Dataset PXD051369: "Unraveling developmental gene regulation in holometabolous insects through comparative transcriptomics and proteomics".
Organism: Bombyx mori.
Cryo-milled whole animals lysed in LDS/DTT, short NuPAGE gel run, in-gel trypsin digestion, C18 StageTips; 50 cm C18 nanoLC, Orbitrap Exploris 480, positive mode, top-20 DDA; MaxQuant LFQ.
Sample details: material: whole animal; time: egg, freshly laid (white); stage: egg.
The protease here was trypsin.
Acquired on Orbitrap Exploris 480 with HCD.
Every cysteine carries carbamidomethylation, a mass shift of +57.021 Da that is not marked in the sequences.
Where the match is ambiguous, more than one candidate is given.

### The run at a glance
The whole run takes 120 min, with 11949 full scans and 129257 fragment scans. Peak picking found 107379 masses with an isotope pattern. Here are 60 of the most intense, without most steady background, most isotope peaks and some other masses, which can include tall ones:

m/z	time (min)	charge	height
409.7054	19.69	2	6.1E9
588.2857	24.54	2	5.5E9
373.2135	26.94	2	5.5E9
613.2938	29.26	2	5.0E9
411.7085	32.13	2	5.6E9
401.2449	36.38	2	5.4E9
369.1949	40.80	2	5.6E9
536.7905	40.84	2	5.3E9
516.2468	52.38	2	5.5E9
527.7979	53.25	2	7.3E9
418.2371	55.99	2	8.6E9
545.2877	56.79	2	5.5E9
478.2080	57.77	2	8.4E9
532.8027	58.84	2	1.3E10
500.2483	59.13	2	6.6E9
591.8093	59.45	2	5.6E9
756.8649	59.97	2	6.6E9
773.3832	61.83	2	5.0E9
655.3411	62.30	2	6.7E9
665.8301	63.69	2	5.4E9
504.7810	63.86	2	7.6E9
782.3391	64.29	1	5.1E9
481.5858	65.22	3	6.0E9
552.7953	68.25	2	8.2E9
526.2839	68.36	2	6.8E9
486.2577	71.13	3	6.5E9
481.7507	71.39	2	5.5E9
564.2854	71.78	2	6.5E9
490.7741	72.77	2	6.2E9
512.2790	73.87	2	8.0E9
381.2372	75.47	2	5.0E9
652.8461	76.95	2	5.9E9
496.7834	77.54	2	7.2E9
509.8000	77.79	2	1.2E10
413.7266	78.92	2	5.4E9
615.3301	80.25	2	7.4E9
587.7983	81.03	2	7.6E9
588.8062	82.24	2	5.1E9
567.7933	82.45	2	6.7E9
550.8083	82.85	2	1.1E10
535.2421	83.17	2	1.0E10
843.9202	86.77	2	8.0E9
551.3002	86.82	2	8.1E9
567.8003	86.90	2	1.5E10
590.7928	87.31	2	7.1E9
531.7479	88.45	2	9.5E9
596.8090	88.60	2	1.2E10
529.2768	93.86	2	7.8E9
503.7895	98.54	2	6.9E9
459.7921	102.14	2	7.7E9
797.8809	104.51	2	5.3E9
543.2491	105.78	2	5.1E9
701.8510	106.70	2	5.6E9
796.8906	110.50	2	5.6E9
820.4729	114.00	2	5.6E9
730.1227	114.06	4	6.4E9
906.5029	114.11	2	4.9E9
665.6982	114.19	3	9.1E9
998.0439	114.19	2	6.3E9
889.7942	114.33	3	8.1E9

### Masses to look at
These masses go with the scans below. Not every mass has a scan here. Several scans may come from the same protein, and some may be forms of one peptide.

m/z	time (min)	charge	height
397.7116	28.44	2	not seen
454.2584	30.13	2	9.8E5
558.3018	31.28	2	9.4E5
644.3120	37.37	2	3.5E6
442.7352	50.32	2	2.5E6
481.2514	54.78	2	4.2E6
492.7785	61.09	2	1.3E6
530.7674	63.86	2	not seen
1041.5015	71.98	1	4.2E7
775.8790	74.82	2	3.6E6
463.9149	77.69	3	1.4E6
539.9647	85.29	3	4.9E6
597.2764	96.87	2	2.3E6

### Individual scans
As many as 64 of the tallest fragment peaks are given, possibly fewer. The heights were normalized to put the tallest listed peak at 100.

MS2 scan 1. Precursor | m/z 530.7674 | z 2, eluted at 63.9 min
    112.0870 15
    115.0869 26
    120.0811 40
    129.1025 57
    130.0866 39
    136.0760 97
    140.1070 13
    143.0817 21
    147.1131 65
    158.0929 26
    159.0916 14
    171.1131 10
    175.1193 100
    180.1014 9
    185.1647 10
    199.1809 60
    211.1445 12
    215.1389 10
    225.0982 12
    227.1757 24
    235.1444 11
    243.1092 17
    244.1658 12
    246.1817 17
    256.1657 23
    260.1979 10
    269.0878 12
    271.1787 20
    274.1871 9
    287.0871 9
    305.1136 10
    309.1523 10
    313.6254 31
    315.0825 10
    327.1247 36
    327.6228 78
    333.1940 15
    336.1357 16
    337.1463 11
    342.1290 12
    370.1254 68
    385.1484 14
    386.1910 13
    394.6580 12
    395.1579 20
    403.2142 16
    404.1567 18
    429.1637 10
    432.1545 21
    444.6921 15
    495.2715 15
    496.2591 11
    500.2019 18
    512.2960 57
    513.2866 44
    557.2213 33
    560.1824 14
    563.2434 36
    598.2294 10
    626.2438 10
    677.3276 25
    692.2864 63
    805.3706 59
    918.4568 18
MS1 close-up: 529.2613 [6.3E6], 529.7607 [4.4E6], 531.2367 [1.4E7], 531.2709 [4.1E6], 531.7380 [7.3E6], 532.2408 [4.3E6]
Best match: AALLECPMR
Probability: 99%
Source protein: Ubiquitin carboxyl-terminal hydrolase MINDY (101740373, A0A8R2AM44)
Ions assigned:
    112.0870 15 "imm(R-NH3)"
    115.0869 26 "a2"
    120.0811 40 "?"
    129.1025 57 "?"
    130.0866 39 "?"
    136.0760 97 "?"
    140.1070 13 "?"
    143.0817 21 "b2"
    147.1131 65 "?"
    158.0929 26 "y1-NH3"
    159.0916 14 "?"
    171.1131 10 "?"
    175.1193 100 "y1"
    180.1014 9 "?"
    185.1647 10 "?"
    199.1809 60 "?"
    211.1445 12 "?"
    215.1389 10 "?"
    225.0982 12 "?"
    227.1757 24 "?"
    235.1444 11 "?"
    243.1092 17 "?"
    244.1658 12 "?"
    246.1817 17 "?"
    256.1657 23 "b3"
    260.1979 10 "?"
    269.0878 12 "?"
    271.1787 20 "?"
    274.1871 9 "?"
    287.0871 9 "?"
    305.1136 10 "?"
    309.1523 10 "?"
    313.6254 31 "?"
    315.0825 10 "?"
    327.1247 36 "?"
    327.6228 78 "?"
    333.1940 15 "?"
    336.1357 16 "?"
    337.1463 11 "?"
    342.1290 12 "?"
    370.1254 68 "?"
    385.1484 14 "?"
    386.1910 13 "?"
    394.6580 12 "?"
    395.1579 20 "?"
    403.2142 16 "y3"
    404.1567 18 "?"
    429.1637 10 "?"
    432.1545 21 "?"
    444.6921 15 "?"
    495.2715 15 "?"
    496.2591 11 "?"
    500.2019 18 "?"
    512.2960 57 "?"
    513.2866 44 "?"
    557.2213 33 "?"
    560.1824 14 "?"
    563.2434 36 "y4"
    598.2294 10 "?"
    626.2438 10 "?"
    677.3276 25 "?"
    692.2864 63 "y5"
    805.3706 59 "y6"
    918.4568 18 "y7"

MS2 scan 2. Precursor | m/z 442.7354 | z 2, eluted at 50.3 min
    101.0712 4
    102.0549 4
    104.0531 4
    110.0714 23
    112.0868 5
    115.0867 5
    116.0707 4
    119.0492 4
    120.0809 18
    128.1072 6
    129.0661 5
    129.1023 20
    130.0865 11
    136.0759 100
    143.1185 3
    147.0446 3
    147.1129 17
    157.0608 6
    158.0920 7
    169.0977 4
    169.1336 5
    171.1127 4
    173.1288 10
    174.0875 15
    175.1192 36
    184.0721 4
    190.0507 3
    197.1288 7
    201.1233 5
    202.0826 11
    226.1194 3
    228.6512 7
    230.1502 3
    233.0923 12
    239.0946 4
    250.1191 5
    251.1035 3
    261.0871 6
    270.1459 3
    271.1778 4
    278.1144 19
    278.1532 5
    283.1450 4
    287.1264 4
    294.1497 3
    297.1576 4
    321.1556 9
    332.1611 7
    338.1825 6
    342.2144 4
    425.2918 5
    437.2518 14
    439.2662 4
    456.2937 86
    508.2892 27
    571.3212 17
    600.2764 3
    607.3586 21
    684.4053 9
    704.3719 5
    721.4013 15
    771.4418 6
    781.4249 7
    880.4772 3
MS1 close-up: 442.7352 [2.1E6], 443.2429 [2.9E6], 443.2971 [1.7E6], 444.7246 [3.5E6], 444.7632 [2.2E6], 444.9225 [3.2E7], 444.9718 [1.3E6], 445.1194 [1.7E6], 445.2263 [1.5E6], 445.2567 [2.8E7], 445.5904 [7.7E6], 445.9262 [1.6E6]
Best match: YNVAVYR
Probability: 99%
Source protein: Ubiquitin carboxyl-terminal hydrolase MINDY (101740373, A0A8R2AM44)
Ions assigned:
    101.0712 4 "?"
    102.0549 4 "?"
    104.0531 4 "?"
    110.0714 23 "?"
    112.0868 5 "imm(R-NH3)"
    115.0867 5 "?"
    116.0707 4 "?"
    119.0492 4 "?"
    120.0809 18 "?"
    128.1072 6 "?"
    129.0661 5 "?"
    129.1023 20 "?"
    130.0865 11 "?"
    136.0759 100 "imm(Y)"
    143.1185 3 "?"
    147.0446 3 "?"
    147.1129 17 "?"
    157.0608 6 "?"
    158.0920 7 "y1-NH3"
    169.0977 4 "?"
    169.1336 5 "?"
    171.1127 4 "?"
    173.1288 10 "?"
    174.0875 15 "?"
    175.1192 36 "y1"
    184.0721 4 "?"
    190.0507 3 "?"
    197.1288 7 "?"
    201.1233 5 "?"
    202.0826 11 "?"
    226.1194 3 "?"
    228.6512 7 "?"
    230.1502 3 "?"
    233.0923 12 "?"
    239.0946 4 "?"
    250.1191 5 "a2"
    251.1035 3 "?"
    261.0871 6 "b2-NH3"
    270.1459 3 "?"
    271.1778 4 "?"
    278.1144 19 "b2"
    278.1532 5 "?"
    283.1450 4 "?"
    287.1264 4 "?"
    294.1497 3 "?"
    297.1576 4 "?"
    321.1556 9 "y2-NH3"
    332.1611 7 "?"
    338.1825 6 "y2"
    342.2144 4 "?"
    425.2918 5 "?"
    437.2518 14 "y3"
    439.2662 4 "?"
    456.2937 86 "?"
    508.2892 27 "y4"
    571.3212 17 "?"
    600.2764 3 "?"
    607.3586 21 "y5"
    684.4053 9 "?"
    704.3719 5 "y6-NH3"
    721.4013 15 "y6"
    771.4418 6 "?"
    781.4249 7 "?"
    880.4772 3 "?"

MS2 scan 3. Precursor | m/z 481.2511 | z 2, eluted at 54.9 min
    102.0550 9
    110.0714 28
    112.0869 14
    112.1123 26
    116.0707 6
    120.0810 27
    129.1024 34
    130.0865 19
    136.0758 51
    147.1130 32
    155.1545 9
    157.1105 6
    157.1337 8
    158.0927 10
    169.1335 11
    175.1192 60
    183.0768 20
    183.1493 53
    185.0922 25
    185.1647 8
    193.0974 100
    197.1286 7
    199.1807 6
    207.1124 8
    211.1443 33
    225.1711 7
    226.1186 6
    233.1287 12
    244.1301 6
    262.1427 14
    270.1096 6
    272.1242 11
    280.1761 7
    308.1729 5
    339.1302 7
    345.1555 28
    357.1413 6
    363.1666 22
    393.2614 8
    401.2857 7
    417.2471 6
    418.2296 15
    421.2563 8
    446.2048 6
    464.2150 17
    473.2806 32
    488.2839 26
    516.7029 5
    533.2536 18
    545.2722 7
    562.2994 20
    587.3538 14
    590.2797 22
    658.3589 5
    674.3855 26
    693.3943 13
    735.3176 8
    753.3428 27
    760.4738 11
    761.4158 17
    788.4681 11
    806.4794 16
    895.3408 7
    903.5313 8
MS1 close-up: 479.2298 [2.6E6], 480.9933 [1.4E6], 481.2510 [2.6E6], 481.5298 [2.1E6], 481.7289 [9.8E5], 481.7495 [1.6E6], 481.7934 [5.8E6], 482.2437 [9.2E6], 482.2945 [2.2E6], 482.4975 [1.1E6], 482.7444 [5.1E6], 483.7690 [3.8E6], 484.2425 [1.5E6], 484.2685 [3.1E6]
Best match: [Acetyl]-SASSVALER
Probability: 99%
Source protein: Ubiquitin carboxyl-terminal hydrolase MINDY (101740373, A0A8R2AM44)
Ions assigned:
    102.0550 9 "a1"
    110.0714 28 "?"
    112.0869 14 "imm(R-NH3)"
    112.1123 26 "?"
    116.0707 6 "?"
    120.0810 27 "?"
    129.1024 34 "?"
    130.0865 19 "?"
    136.0758 51 "?"
    147.1130 32 "?"
    155.1545 9 "?"
    157.1105 6 "y1-H2O"
    157.1337 8 "?"
    158.0927 10 "y1-NH3"
    169.1335 11 "?"
    175.1192 60 "y1"
    183.0768 20 "b2-H2O"
    183.1493 53 "?"
    185.0922 25 "?"
    185.1647 8 "?"
    193.0974 100 "?"
    197.1286 7 "?"
    199.1807 6 "?"
    207.1124 8 "?"
    211.1443 33 "?"
    225.1711 7 "?"
    226.1186 6 "?"
    233.1287 12 "?"
    244.1301 6 "?"
    262.1427 14 "?"
    270.1096 6 "b3-H2O"
    272.1242 11 "?"
    280.1761 7 "?"
    308.1729 5 "?"
    339.1302 7 "?"
    345.1555 28 "?"
    357.1413 6 "b4-H2O"
    363.1666 22 "?"
    393.2614 8 "?"
    401.2857 7 "?"
    417.2471 6 "y3"
    418.2296 15 "?"
    421.2563 8 "?"
    446.2048 6 "?"
    464.2150 17 "?"
    473.2806 32 "?"
    488.2839 26 "y4"
    516.7029 5 "?"
    533.2536 18 "?"
    545.2722 7 "?"
    562.2994 20 "?"
    587.3538 14 "y5"
    590.2797 22 "?"
    658.3589 5 "?"
    674.3855 26 "y6"
    693.3943 13 "?"
    735.3176 8 "?"
    753.3428 27 "?"
    760.4738 11 "?"
    761.4158 17 "y7"
    788.4681 11 "?"
    806.4794 16 "?"
    895.3408 7 "?"
    903.5313 8 "?"
Apparently also in the isolation window: RIYEILR (2+, m/z 481.79): 401.2857 y3 | 562.2994 b4 | 693.3943 y5 | 788.4681 b6 | 806.4794 y6

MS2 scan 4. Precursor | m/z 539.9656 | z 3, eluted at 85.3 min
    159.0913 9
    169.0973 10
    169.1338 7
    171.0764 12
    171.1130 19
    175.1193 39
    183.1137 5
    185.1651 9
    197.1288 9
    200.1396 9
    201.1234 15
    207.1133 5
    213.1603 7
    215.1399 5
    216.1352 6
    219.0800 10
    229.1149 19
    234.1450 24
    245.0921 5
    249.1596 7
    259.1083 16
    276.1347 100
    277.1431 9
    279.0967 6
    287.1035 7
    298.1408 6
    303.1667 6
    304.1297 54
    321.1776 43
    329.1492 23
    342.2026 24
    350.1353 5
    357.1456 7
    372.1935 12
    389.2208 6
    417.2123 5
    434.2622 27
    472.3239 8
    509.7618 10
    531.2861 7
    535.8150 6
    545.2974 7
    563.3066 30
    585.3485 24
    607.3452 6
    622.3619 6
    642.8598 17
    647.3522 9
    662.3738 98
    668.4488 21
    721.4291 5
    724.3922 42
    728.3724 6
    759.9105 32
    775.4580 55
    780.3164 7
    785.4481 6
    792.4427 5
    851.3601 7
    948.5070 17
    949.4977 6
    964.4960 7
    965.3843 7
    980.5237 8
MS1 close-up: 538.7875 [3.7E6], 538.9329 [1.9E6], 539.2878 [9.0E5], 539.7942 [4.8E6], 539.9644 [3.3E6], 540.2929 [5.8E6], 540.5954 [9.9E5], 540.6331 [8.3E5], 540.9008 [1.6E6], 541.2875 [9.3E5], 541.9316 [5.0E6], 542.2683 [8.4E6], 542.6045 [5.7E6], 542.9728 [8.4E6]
Best match: VAYDVMRDPVIIAR
Probability: 99%
Source protein: SMP-LTD domain-containing protein (A0A8R2M1X2)
Ions assigned:
    159.0913 9 "?"
    169.0973 10 "?"
    169.1338 7 "?"
    171.0764 12 "?"
    171.1130 19 "b2"
    175.1193 39 "y1"
    183.1137 5 "?"
    185.1651 9 "?"
    197.1288 9 "?"
    200.1396 9 "?"
    201.1234 15 "?"
    207.1133 5 "?"
    213.1603 7 "?"
    215.1399 5 "?"
    216.1352 6 "?"
    219.0800 10 "?"
    229.1149 19 "?"
    234.1450 24 "?"
    245.0921 5 "?"
    249.1596 7 "?"
    259.1083 16 "?"
    276.1347 100 "?"
    277.1431 9 "?"
    279.0967 6 "?"
    287.1035 7 "?"
    298.1408 6 "?"
    303.1667 6 "?"
    304.1297 54 "?"
    321.1776 43 "?"
    329.1492 23 "?"
    342.2026 24 "?"
    350.1353 5 "?"
    357.1456 7 "?"
    372.1935 12 "?"
    389.2208 6 "?"
    417.2123 5 "?"
    434.2622 27 "?"
    472.3239 8 "y4"
    509.7618 10 "?"
    531.2861 7 "?"
    535.8150 6 "y9++"
    545.2974 7 "?"
    563.3066 30 "?"
    585.3485 24 "y10++"
    607.3452 6 "?"
    622.3619 6 "?"
    642.8598 17 "y11++"
    647.3522 9 "?"
    662.3738 98 "?"
    668.4488 21 "y6"
    721.4291 5 "?"
    724.3922 42 "y12++"
    728.3724 6 "?"
    759.9105 32 "y13++"
    775.4580 55 "?"
    780.3164 7 "?"
    785.4481 6 "?"
    792.4427 5 "?"
    851.3601 7 "?"
    948.5070 17 "?"
    949.4977 6 "?"
    964.4960 7 "?"
    965.3843 7 "?"
    980.5237 8 "?"

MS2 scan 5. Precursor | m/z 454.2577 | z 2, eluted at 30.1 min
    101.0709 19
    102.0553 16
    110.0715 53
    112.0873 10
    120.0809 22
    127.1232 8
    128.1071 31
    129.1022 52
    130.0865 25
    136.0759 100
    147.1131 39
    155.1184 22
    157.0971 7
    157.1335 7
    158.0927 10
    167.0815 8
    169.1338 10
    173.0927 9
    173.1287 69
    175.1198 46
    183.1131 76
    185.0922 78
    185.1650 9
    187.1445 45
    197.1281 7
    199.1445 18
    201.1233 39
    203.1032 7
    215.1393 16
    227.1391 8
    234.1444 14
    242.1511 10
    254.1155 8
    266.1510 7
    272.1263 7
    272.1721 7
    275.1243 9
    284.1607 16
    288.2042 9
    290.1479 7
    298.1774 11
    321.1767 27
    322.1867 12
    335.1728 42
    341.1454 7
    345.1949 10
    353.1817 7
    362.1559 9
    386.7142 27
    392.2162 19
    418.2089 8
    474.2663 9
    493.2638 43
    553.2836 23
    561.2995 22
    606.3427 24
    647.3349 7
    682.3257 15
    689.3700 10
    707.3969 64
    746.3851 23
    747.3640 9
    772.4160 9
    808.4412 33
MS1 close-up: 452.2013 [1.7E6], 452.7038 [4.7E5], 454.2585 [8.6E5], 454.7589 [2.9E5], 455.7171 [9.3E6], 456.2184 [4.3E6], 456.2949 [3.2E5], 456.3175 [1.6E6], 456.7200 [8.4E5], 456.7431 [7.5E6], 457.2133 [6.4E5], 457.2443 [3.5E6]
Best match: VTTLTASSK
Probability: 99%
Source protein: DBC1/CARP1 catalytically inactive NUDIX hydrolase domain-containing protein (101743389, A0A8R1WFE8)
Ions assigned:
    101.0709 19 "?"
    102.0553 16 "?"
    110.0715 53 "?"
    112.0873 10 "?"
    120.0809 22 "?"
    127.1232 8 "?"
    128.1071 31 "?"
    129.1022 52 "y1-H2O"
    130.0865 25 "y1-NH3"
    136.0759 100 "?"
    147.1131 39 "y1"
    155.1184 22 "?"
    157.0971 7 "?"
    157.1335 7 "?"
    158.0927 10 "?"
    167.0815 8 "?"
    169.1338 10 "?"
    173.0927 9 "?"
    173.1287 69 "a2"
    175.1198 46 "?"
    183.1131 76 "b2-H2O"
    185.0922 78 "?"
    185.1650 9 "?"
    187.1445 45 "?"
    197.1281 7 "?"
    199.1445 18 "?"
    201.1233 39 "b2"
    203.1032 7 "?"
    215.1393 16 "?"
    227.1391 8 "?"
    234.1444 14 "y2"
    242.1511 10 "?"
    254.1155 8 "?"
    266.1510 7 "?"
    272.1263 7 "?"
    272.1721 7 "?"
    275.1243 9 "?"
    284.1607 16 "b3-H2O"
    288.2042 9 "?"
    290.1479 7 "?"
    298.1774 11 "?"
    321.1767 27 "y3"
    322.1867 12 "?"
    335.1728 42 "?"
    341.1454 7 "?"
    345.1949 10 "y7-H2O++"
    353.1817 7 "?"
    362.1559 9 "?"
    386.7142 27 "?"
    392.2162 19 "y4"
    418.2089 8 "?"
    474.2663 9 "?"
    493.2638 43 "y5"
    553.2836 23 "?"
    561.2995 22 "?"
    606.3427 24 "y6"
    647.3349 7 "?"
    682.3257 15 "?"
    689.3700 10 "?"
    707.3969 64 "y7"
    746.3851 23 "?"
    747.3640 9 "?"
    772.4160 9 "?"
    808.4412 33 "y8"

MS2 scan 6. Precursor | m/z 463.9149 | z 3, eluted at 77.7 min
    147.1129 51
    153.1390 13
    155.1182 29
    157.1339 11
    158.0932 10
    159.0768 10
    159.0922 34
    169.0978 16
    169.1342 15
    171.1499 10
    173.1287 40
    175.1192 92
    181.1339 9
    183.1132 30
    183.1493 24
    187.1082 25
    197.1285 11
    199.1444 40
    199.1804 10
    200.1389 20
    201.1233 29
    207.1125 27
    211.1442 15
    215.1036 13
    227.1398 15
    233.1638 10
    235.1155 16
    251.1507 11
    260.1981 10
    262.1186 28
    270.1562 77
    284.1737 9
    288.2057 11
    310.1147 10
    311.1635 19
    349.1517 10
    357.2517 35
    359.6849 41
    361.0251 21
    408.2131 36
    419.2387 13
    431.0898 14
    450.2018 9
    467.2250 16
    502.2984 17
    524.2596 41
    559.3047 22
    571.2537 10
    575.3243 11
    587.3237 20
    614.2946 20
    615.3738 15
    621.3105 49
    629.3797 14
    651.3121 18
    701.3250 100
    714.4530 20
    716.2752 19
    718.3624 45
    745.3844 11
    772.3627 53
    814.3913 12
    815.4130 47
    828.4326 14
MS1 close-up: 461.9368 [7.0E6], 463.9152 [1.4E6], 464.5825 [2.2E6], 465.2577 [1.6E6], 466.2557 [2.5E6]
Best match: LSFNLPPPPHDR
Probability: 99%
Source protein: SMP-LTD domain-containing protein (A0A8R2M1X2)
Ions assigned:
    147.1129 51 "?"
    153.1390 13 "?"
    155.1182 29 "?"
    157.1339 11 "?"
    158.0932 10 "y1-NH3"
    159.0768 10 "?"
    159.0922 34 "?"
    169.0978 16 "?"
    169.1342 15 "?"
    171.1499 10 "?"
    173.1287 40 "a2"
    175.1192 92 "y1"
    181.1339 9 "?"
    183.1132 30 "b2-H2O"
    183.1493 24 "?"
    187.1082 25 "?"
    197.1285 11 "?"
    199.1444 40 "?"
    199.1804 10 "?"
    200.1389 20 "?"
    201.1233 29 "b2"
    207.1125 27 "?"
    211.1442 15 "?"
    215.1036 13 "?"
    227.1398 15 "?"
    233.1638 10 "?"
    235.1155 16 "?"
    251.1507 11 "?"
    260.1981 10 "?"
    262.1186 28 "?"
    270.1562 77 "?"
    284.1737 9 "?"
    288.2057 11 "?"
    310.1147 10 "?"
    311.1635 19 "y5++"
    349.1517 10 "internal SFN"
    357.2517 35 "?"
    359.6849 41 "y6++"
    361.0251 21 "?"
    408.2131 36 "y7++"
    419.2387 13 "?"
    431.0898 14 "?"
    450.2018 9 "?"
    467.2250 16 "?"
    502.2984 17 "?"
    524.2596 41 "y4"
    559.3047 22 "?"
    571.2537 10 "?"
    575.3243 11 "b5"
    587.3237 20 "?"
    614.2946 20 "?"
    615.3738 15 "?"
    621.3105 49 "y5"
    629.3797 14 "?"
    651.3121 18 "?"
    701.3250 100 "?"
    714.4530 20 "?"
    716.2752 19 "?"
    718.3624 45 "y6"
    745.3844 11 "?"
    772.3627 53 "?"
    814.3913 12 "?"
    815.4130 47 "y7"
    828.4326 14 "?"

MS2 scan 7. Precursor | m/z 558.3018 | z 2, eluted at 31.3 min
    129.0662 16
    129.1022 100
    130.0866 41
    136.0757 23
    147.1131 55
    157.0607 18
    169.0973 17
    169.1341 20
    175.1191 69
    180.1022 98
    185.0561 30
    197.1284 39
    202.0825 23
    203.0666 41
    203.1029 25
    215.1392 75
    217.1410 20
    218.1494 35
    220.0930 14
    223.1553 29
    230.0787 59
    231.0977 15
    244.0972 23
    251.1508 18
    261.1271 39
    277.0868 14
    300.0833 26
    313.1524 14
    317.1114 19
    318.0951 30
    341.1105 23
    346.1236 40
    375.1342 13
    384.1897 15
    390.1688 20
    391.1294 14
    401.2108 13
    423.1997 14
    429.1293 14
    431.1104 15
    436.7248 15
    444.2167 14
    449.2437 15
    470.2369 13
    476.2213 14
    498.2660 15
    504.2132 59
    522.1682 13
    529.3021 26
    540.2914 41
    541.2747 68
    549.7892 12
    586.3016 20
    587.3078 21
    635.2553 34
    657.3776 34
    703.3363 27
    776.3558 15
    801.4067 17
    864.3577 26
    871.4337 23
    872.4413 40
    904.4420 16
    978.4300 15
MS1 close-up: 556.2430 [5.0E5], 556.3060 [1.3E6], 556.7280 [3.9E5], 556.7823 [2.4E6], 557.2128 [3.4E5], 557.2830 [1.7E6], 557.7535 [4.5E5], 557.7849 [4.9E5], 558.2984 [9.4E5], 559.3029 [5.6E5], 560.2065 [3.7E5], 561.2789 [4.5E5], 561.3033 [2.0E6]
Best match: TEDIKPVDAK
Probability: 90%
Source protein: SMP-LTD domain-containing protein (A0A8R2M1X2)
Ions assigned:
    129.0662 16 "?"
    129.1022 100 "y1-H2O"
    130.0866 41 "y1-NH3"
    136.0757 23 "?"
    147.1131 55 "y1"
    157.0607 18 "?"
    169.0973 17 "?"
    169.1341 20 "?"
    175.1191 69 "?"
    180.1022 98 "?"
    185.0561 30 "?"
    197.1284 39 "?"
    202.0825 23 "?"
    203.0666 41 "?"
    203.1029 25 "a2"
    215.1392 75 "?"
    217.1410 20 "?"
    218.1494 35 "y2"
    220.0930 14 "?"
    223.1553 29 "?"
    230.0787 59 "?"
    231.0977 15 "b2"
    244.0972 23 "?"
    251.1508 18 "?"
    261.1271 39 "?"
    277.0868 14 "?"
    300.0833 26 "?"
    313.1524 14 "?"
    317.1114 19 "?"
    318.0951 30 "?"
    341.1105 23 "?"
    346.1236 40 "b3"
    375.1342 13 "?"
    384.1897 15 "?"
    390.1688 20 "?"
    391.1294 14 "?"
    401.2108 13 "?"
    423.1997 14 "?"
    429.1293 14 "?"
    431.1104 15 "?"
    436.7248 15 "?"
    444.2167 14 "?"
    449.2437 15 "?"
    470.2369 13 "?"
    476.2213 14 "?"
    498.2660 15 "?"
    504.2132 59 "?"
    522.1682 13 "?"
    529.3021 26 "y5"
    540.2914 41 "?"
    541.2747 68 "?"
    549.7892 12 "precursor-NH3++"
    586.3016 20 "?"
    587.3078 21 "b5"
    635.2553 34 "?"
    657.3776 34 "?"
    703.3363 27 "?"
    776.3558 15 "?"
    801.4067 17 "?"
    864.3577 26 "?"
    871.4337 23 "?"
    872.4413 40 "?"
    904.4420 16 "?"
    978.4300 15 "?"

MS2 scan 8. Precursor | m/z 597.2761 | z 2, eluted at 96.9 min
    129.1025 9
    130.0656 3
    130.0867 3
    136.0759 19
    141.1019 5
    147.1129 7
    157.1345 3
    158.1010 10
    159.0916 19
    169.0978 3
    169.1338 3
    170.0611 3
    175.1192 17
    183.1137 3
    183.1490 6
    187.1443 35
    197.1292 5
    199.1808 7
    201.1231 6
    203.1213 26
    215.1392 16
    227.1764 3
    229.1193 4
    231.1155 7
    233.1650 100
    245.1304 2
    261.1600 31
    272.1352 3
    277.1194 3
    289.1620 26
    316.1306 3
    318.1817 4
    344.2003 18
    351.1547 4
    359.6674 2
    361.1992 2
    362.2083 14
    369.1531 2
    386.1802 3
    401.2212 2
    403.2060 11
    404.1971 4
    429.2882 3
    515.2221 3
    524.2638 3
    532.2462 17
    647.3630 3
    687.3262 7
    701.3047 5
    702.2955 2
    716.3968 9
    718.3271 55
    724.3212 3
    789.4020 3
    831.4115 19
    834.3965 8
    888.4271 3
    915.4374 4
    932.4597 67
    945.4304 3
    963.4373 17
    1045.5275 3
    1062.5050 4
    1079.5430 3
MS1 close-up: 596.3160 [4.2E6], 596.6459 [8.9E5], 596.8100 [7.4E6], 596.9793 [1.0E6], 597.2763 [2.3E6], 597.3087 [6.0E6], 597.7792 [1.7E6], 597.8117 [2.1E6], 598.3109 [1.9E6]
Best match: MVEFYYWR
Probability: 99%
Source protein: DBC1/CARP1 catalytically inactive NUDIX hydrolase domain-containing protein (101743389, A0A8R1WFE8)
Ions assigned:
    129.1025 9 "?"
    130.0656 3 "?"
    130.0867 3 "?"
    136.0759 19 "imm(Y)"
    141.1019 5 "?"
    147.1129 7 "?"
    157.1345 3 "?"
    158.1010 10 "?"
    159.0916 19 "imm(W)"
    169.0978 3 "?"
    169.1338 3 "?"
    170.0611 3 "?"
    175.1192 17 "y1"
    183.1137 3 "?"
    183.1490 6 "?"
    187.1443 35 "?"
    197.1292 5 "?"
    199.1808 7 "?"
    201.1231 6 "?"
    203.1213 26 "a2"
    215.1392 16 "?"
    227.1764 3 "?"
    229.1193 4 "?"
    231.1155 7 "b2"
    233.1650 100 "?"
    245.1304 2 "?"
    261.1600 31 "?"
    272.1352 3 "?"
    277.1194 3 "?"
    289.1620 26 "?"
    316.1306 3 "?"
    318.1817 4 "?"
    344.2003 18 "?"
    351.1547 4 "?"
    359.6674 2 "?"
    361.1992 2 "y2"
    362.2083 14 "?"
    369.1531 2 "?"
    386.1802 3 "?"
    401.2212 2 "?"
    403.2060 11 "?"
    404.1971 4 "?"
    429.2882 3 "?"
    515.2221 3 "?"
    524.2638 3 "y3"
    532.2462 17 "?"
    647.3630 3 "?"
    687.3262 7 "y4"
    701.3047 5 "?"
    702.2955 2 "?"
    716.3968 9 "?"
    718.3271 55 "?"
    724.3212 3 "?"
    789.4020 3 "?"
    831.4115 19 "?"
    834.3965 8 "y5"
    888.4271 3 "?"
    915.4374 4 "?"
    932.4597 67 "?"
    945.4304 3 "y6-H2O"
    963.4373 17 "y6"
    1045.5275 3 "?"
    1062.5050 4 "y7"
    1079.5430 3 "?"
Apparently also in the isolation window: FITLWENNR (2+, m/z 596.81): 261.1600 b2 | 289.1620 y2 | 362.2083 b3 | 403.2060 y3 | 532.2462 y4 | 718.3271 y5 | 831.4115 y6 | 932.4597 y7

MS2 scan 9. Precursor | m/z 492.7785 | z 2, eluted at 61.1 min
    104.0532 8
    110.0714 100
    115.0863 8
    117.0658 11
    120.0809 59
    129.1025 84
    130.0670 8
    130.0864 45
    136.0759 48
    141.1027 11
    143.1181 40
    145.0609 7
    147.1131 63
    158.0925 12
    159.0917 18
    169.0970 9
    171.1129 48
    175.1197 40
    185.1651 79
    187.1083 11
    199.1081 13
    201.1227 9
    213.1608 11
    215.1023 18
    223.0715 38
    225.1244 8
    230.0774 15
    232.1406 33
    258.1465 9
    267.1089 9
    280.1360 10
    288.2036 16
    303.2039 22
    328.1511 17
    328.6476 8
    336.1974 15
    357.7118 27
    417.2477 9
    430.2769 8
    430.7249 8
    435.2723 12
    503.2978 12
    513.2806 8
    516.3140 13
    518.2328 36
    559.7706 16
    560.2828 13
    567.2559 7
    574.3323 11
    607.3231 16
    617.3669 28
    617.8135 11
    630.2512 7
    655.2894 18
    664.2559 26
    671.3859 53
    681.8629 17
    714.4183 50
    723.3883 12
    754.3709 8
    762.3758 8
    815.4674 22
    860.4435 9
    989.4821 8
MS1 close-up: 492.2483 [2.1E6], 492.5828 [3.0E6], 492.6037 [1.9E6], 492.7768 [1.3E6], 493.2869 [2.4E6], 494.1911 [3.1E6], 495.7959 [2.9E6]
Best match: VDVPALSQR
Probability: 90%
Source protein: DBC1/CARP1 catalytically inactive NUDIX hydrolase domain-containing protein (101743389, A0A8R1WFE8)
Ions assigned:
    104.0532 8 "?"
    110.0714 100 "?"
    115.0863 8 "?"
    117.0658 11 "?"
    120.0809 59 "?"
    129.1025 84 "?"
    130.0670 8 "?"
    130.0864 45 "?"
    136.0759 48 "?"
    141.1027 11 "?"
    143.1181 40 "?"
    145.0609 7 "?"
    147.1131 63 "?"
    158.0925 12 "y1-NH3"
    159.0917 18 "?"
    169.0970 9 "?"
    171.1129 48 "?"
    175.1197 40 "y1"
    185.1651 79 "?"
    187.1083 11 "a2"
    199.1081 13 "?"
    201.1227 9 "?"
    213.1608 11 "?"
    215.1023 18 "b2"
    223.0715 38 "?"
    225.1244 8 "?"
    230.0774 15 "?"
    232.1406 33 "?"
    258.1465 9 "?"
    267.1089 9 "?"
    280.1360 10 "?"
    288.2036 16 "?"
    303.2039 22 "?"
    328.1511 17 "?"
    328.6476 8 "?"
    336.1974 15 "y6++"
    357.7118 27 "?"
    417.2477 9 "?"
    430.2769 8 "?"
    430.7249 8 "?"
    435.2723 12 "?"
    503.2978 12 "y4"
    513.2806 8 "?"
    516.3140 13 "?"
    518.2328 36 "?"
    559.7706 16 "?"
    560.2828 13 "?"
    567.2559 7 "?"
    574.3323 11 "y5"
    607.3231 16 "?"
    617.3669 28 "?"
    617.8135 11 "?"
    630.2512 7 "?"
    655.2894 18 "?"
    664.2559 26 "?"
    671.3859 53 "y6"
    681.8629 17 "?"
    714.4183 50 "?"
    723.3883 12 "?"
    754.3709 8 "?"
    762.3758 8 "?"
    815.4674 22 "?"
    860.4435 9 "?"
    989.4821 8 "?"

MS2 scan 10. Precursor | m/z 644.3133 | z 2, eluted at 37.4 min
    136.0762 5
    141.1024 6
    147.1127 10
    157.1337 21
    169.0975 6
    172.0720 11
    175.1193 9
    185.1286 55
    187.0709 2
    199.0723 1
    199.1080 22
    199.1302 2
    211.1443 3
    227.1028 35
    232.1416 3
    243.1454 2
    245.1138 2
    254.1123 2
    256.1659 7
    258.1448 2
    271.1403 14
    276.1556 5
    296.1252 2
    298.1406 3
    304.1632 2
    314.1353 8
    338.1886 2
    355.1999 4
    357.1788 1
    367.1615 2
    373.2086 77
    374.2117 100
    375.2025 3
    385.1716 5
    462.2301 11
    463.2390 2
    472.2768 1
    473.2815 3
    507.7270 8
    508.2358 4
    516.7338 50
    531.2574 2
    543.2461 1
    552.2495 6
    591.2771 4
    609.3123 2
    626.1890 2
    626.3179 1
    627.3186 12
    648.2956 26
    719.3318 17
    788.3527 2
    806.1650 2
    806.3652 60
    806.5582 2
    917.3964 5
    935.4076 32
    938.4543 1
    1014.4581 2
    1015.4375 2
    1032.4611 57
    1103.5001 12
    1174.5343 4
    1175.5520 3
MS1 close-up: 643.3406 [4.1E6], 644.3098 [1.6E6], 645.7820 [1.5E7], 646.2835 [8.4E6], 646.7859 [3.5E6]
Best match: LAAPESAGESAER
Probability: 99%
Source protein: Ubiquitin carboxyl-terminal hydrolase MINDY (101740373, A0A8R2AM44)
Ions assigned:
    136.0762 5 "?"
    141.1024 6 "internal AP-CO"
    147.1127 10 "?"
    157.1337 21 "a2"
    169.0975 6 "internal AP"
    172.0720 11 "?"
    175.1193 9 "y1"
    185.1286 55 "b2"
    187.0709 2 "internal GE"
    199.0723 1 "?"
    199.1080 22 "internal PE-CO"
    199.1302 2 "?"
    211.1443 3 "?"
    227.1028 35 "internal PE"
    232.1416 3 "?"
    243.1454 2 "?"
    245.1138 2 "?"
    254.1123 2 "?"
    256.1659 7 "b3"
    258.1448 2 "?"
    271.1403 14 "?"
    276.1556 5 "?"
    296.1252 2 "internal PES-H2O"
    298.1406 3 "internal APE"
    304.1632 2 "y2"
    314.1353 8 "internal PES"
    338.1886 2 "?"
    355.1999 4 "?"
    357.1788 1 "?"
    367.1615 2 "?"
    373.2086 77 "?"
    374.2117 100 "?"
    375.2025 3 "y3"
    385.1716 5 "internal APES"
    462.2301 11 "y4"
    463.2390 2 "?"
    472.2768 1 "?"
    473.2815 3 "?"
    507.7270 8 "y10-H2O++"
    508.2358 4 "?"
    516.7338 50 "y10++"
    531.2574 2 "?"
    543.2461 1 "y11-H2O++"
    552.2495 6 "y11++"
    591.2771 4 "y5"
    609.3123 2 "?"
    626.1890 2 "?"
    626.3179 1 "?"
    627.3186 12 "?"
    648.2956 26 "y6"
    719.3318 17 "y7"
    788.3527 2 "y8-H2O"
    806.1650 2 "?"
    806.3652 60 "y8"
    806.5582 2 "?"
    917.3964 5 "y9-H2O"
    935.4076 32 "y9"
    938.4543 1 "?"
    1014.4581 2 "y10-H2O"
    1015.4375 2 "y10-NH3"
    1032.4611 57 "y10"
    1103.5001 12 "y11"
    1174.5343 4 "y12"
    1175.5520 3 "?"

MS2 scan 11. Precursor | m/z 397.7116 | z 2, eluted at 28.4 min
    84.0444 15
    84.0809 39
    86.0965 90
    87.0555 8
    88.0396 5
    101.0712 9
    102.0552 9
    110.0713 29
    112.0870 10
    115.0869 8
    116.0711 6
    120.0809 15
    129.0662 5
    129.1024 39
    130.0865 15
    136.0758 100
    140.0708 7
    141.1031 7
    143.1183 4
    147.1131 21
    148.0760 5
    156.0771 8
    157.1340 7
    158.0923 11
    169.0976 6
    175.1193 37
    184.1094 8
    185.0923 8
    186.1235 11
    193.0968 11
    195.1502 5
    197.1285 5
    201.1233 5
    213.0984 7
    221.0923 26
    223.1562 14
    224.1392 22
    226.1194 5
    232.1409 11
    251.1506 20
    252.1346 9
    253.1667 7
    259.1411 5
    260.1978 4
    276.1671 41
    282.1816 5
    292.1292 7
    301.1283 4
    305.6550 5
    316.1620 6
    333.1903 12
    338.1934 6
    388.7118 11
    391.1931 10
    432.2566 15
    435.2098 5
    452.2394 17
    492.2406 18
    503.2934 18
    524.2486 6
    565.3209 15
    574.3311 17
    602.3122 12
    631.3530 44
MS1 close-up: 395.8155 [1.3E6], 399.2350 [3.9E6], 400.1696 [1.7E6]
Best match: YGAAVTGR
Probability: 99%
Source protein: Selenoprotein S (A0A8R2AHM9)
Ions assigned:
    84.0444 15 "?"
    84.0809 39 "?"
    86.0965 90 "?"
    87.0555 8 "?"
    88.0396 5 "?"
    101.0712 9 "?"
    102.0552 9 "?"
    110.0713 29 "?"
    112.0870 10 "imm(R-NH3)"
    115.0869 8 "?"
    116.0711 6 "?"
    120.0809 15 "?"
    129.0662 5 "?"
    129.1024 39 "?"
    130.0865 15 "?"
    136.0758 100 "imm(Y)"
    140.0708 7 "?"
    141.1031 7 "?"
    143.1183 4 "?"
    147.1131 21 "?"
    148.0760 5 "?"
    156.0771 8 "?"
    157.1340 7 "?"
    158.0923 11 "y1-NH3"
    169.0976 6 "?"
    175.1193 37 "y1"
    184.1094 8 "?"
    185.0923 8 "?"
    186.1235 11 "?"
    193.0968 11 "a2"
    195.1502 5 "?"
    197.1285 5 "?"
    201.1233 5 "?"
    213.0984 7 "?"
    221.0923 26 "b2"
    223.1562 14 "?"
    224.1392 22 "?"
    226.1194 5 "?"
    232.1409 11 "y2"
    251.1506 20 "?"
    252.1346 9 "?"
    253.1667 7 "?"
    259.1411 5 "?"
    260.1978 4 "?"
    276.1671 41 "?"
    282.1816 5 "?"
    292.1292 7 "b3"
    301.1283 4 "?"
    305.6550 5 "?"
    316.1620 6 "y3-NH3"
    333.1903 12 "y3"
    338.1934 6 "?"
    388.7118 11 "?"
    391.1931 10 "?"
    432.2566 15 "y4"
    435.2098 5 "?"
    452.2394 17 "?"
    492.2406 18 "?"
    503.2934 18 "y5"
    524.2486 6 "?"
    565.3209 15 "?"
    574.3311 17 "y6"
    602.3122 12 "?"
    631.3530 44 "y7"

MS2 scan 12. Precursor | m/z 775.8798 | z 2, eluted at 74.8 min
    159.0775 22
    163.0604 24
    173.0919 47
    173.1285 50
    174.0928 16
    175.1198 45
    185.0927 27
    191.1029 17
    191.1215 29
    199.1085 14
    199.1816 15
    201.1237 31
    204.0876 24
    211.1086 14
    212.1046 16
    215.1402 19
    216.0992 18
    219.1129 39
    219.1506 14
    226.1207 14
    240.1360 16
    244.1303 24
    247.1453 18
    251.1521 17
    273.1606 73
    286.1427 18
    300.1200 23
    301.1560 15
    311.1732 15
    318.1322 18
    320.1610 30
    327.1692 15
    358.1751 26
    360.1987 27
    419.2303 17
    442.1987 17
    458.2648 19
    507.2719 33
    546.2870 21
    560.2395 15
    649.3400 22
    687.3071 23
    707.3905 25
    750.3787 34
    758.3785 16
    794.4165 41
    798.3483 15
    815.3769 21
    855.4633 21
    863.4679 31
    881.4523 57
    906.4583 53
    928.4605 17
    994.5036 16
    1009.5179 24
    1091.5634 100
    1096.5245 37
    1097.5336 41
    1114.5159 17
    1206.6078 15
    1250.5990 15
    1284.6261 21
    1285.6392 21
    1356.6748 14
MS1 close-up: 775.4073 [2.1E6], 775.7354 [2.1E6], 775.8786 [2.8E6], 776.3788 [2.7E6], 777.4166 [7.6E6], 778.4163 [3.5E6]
Best match: AATTDPMLTCLQTK
Probability: 99%
Source protein: Ubiquitin carboxyl-terminal hydrolase MINDY (101740373, A0A8R2AM44)
Ions assigned:
    159.0775 22 "?"
    163.0604 24 "?"
    173.0919 47 "?"
    173.1285 50 "?"
    174.0928 16 "?"
    175.1198 45 "?"
    185.0927 27 "?"
    191.1029 17 "?"
    191.1215 29 "?"
    199.1085 14 "?"
    199.1816 15 "?"
    201.1237 31 "?"
    204.0876 24 "?"
    211.1086 14 "?"
    212.1046 16 "?"
    215.1402 19 "?"
    216.0992 18 "?"
    219.1129 39 "?"
    219.1506 14 "?"
    226.1207 14 "b3-H2O"
    240.1360 16 "?"
    244.1303 24 "b3"
    247.1453 18 "?"
    251.1521 17 "?"
    273.1606 73 "?"
    286.1427 18 "?"
    300.1200 23 "?"
    301.1560 15 "?"
    311.1732 15 "?"
    318.1322 18 "?"
    320.1610 30 "?"
    327.1692 15 "b4-H2O"
    358.1751 26 "?"
    360.1987 27 "?"
    419.2303 17 "?"
    442.1987 17 "b5-H2O"
    458.2648 19 "?"
    507.2719 33 "?"
    546.2870 21 "y9++"
    560.2395 15 "?"
    649.3400 22 "y5"
    687.3071 23 "?"
    707.3905 25 "?"
    750.3787 34 "y6"
    758.3785 16 "?"
    794.4165 41 "?"
    798.3483 15 "?"
    815.3769 21 "?"
    855.4633 21 "?"
    863.4679 31 "y7"
    881.4523 57 "?"
    906.4583 53 "?"
    928.4605 17 "?"
    994.5036 16 "y8"
    1009.5179 24 "?"
    1091.5634 100 "y9"
    1096.5245 37 "?"
    1097.5336 41 "?"
    1114.5159 17 "?"
    1206.6078 15 "y10"
    1250.5990 15 "?"
    1284.6261 21 "?"
    1285.6392 21 "?"
    1356.6748 14 "?"

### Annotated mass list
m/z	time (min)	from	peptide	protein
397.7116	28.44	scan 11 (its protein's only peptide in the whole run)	YGAAVTGR	Selenoprotein S (A0A8R2AHM9) (rests on one peptide)
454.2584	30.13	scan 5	VTTLTASSK	DBC1/CARP1 catalytically inactive NUDIX hydrolase domain-containing protein (A0A8R1WFE8)
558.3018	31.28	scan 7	TEDIKPVDAK	SMP-LTD domain-containing protein (A0A8R2M1X2)
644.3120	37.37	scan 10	LAAPESAGESAER	Ubiquitin carboxyl-terminal hydrolase MINDY (A0A8R2AM44)
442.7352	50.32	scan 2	YNVAVYR	Ubiquitin carboxyl-terminal hydrolase MINDY (A0A8R2AM44)
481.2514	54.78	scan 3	[Acetyl]-SASSVALER	Ubiquitin carboxyl-terminal hydrolase MINDY (A0A8R2AM44)
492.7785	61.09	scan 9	VDVPALSQR	DBC1/CARP1 catalytically inactive NUDIX hydrolase domain-containing protein (A0A8R1WFE8)
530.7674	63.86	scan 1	AALLECPMR	Ubiquitin carboxyl-terminal hydrolase MINDY (A0A8R2AM44)
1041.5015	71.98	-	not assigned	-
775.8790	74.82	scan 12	AATTDPMLTCLQTK	Ubiquitin carboxyl-terminal hydrolase MINDY (A0A8R2AM44)
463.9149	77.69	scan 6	LSFNLPPPPHDR	SMP-LTD domain-containing protein (A0A8R2M1X2)
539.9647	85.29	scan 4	VAYDVMRDPVIIAR	SMP-LTD domain-containing protein (A0A8R2M1X2)
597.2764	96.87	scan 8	MVEFYYWR	DBC1/CARP1 catalytically inactive NUDIX hydrolase domain-containing protein (A0A8R1WFE8)

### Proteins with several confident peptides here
- Scans 1, 2, 3, 10 and 12: 5 peptides of Ubiquitin carboxyl-terminal hydrolase MINDY (101740373, A0A8R2AM44). These scans cover residues 2-10, 105-111, 287-299 and 393-415 of its 432 residues.
- Scans 4, 6 and 7: 3 peptides of SMP-LTD domain-containing protein (A0A8R2M1X2). These scans cover residues 80-89, 807-820 and 1031-1042 of its 1108 residues.
- Scans 5, 8 and 9: 3 peptides of DBC1/CARP1 catalytically inactive NUDIX hydrolase domain-containing protein (101743389, A0A8R1WFE8). These scans cover residues 268-276, 443-450 and 1040-1048 of its 1146 residues.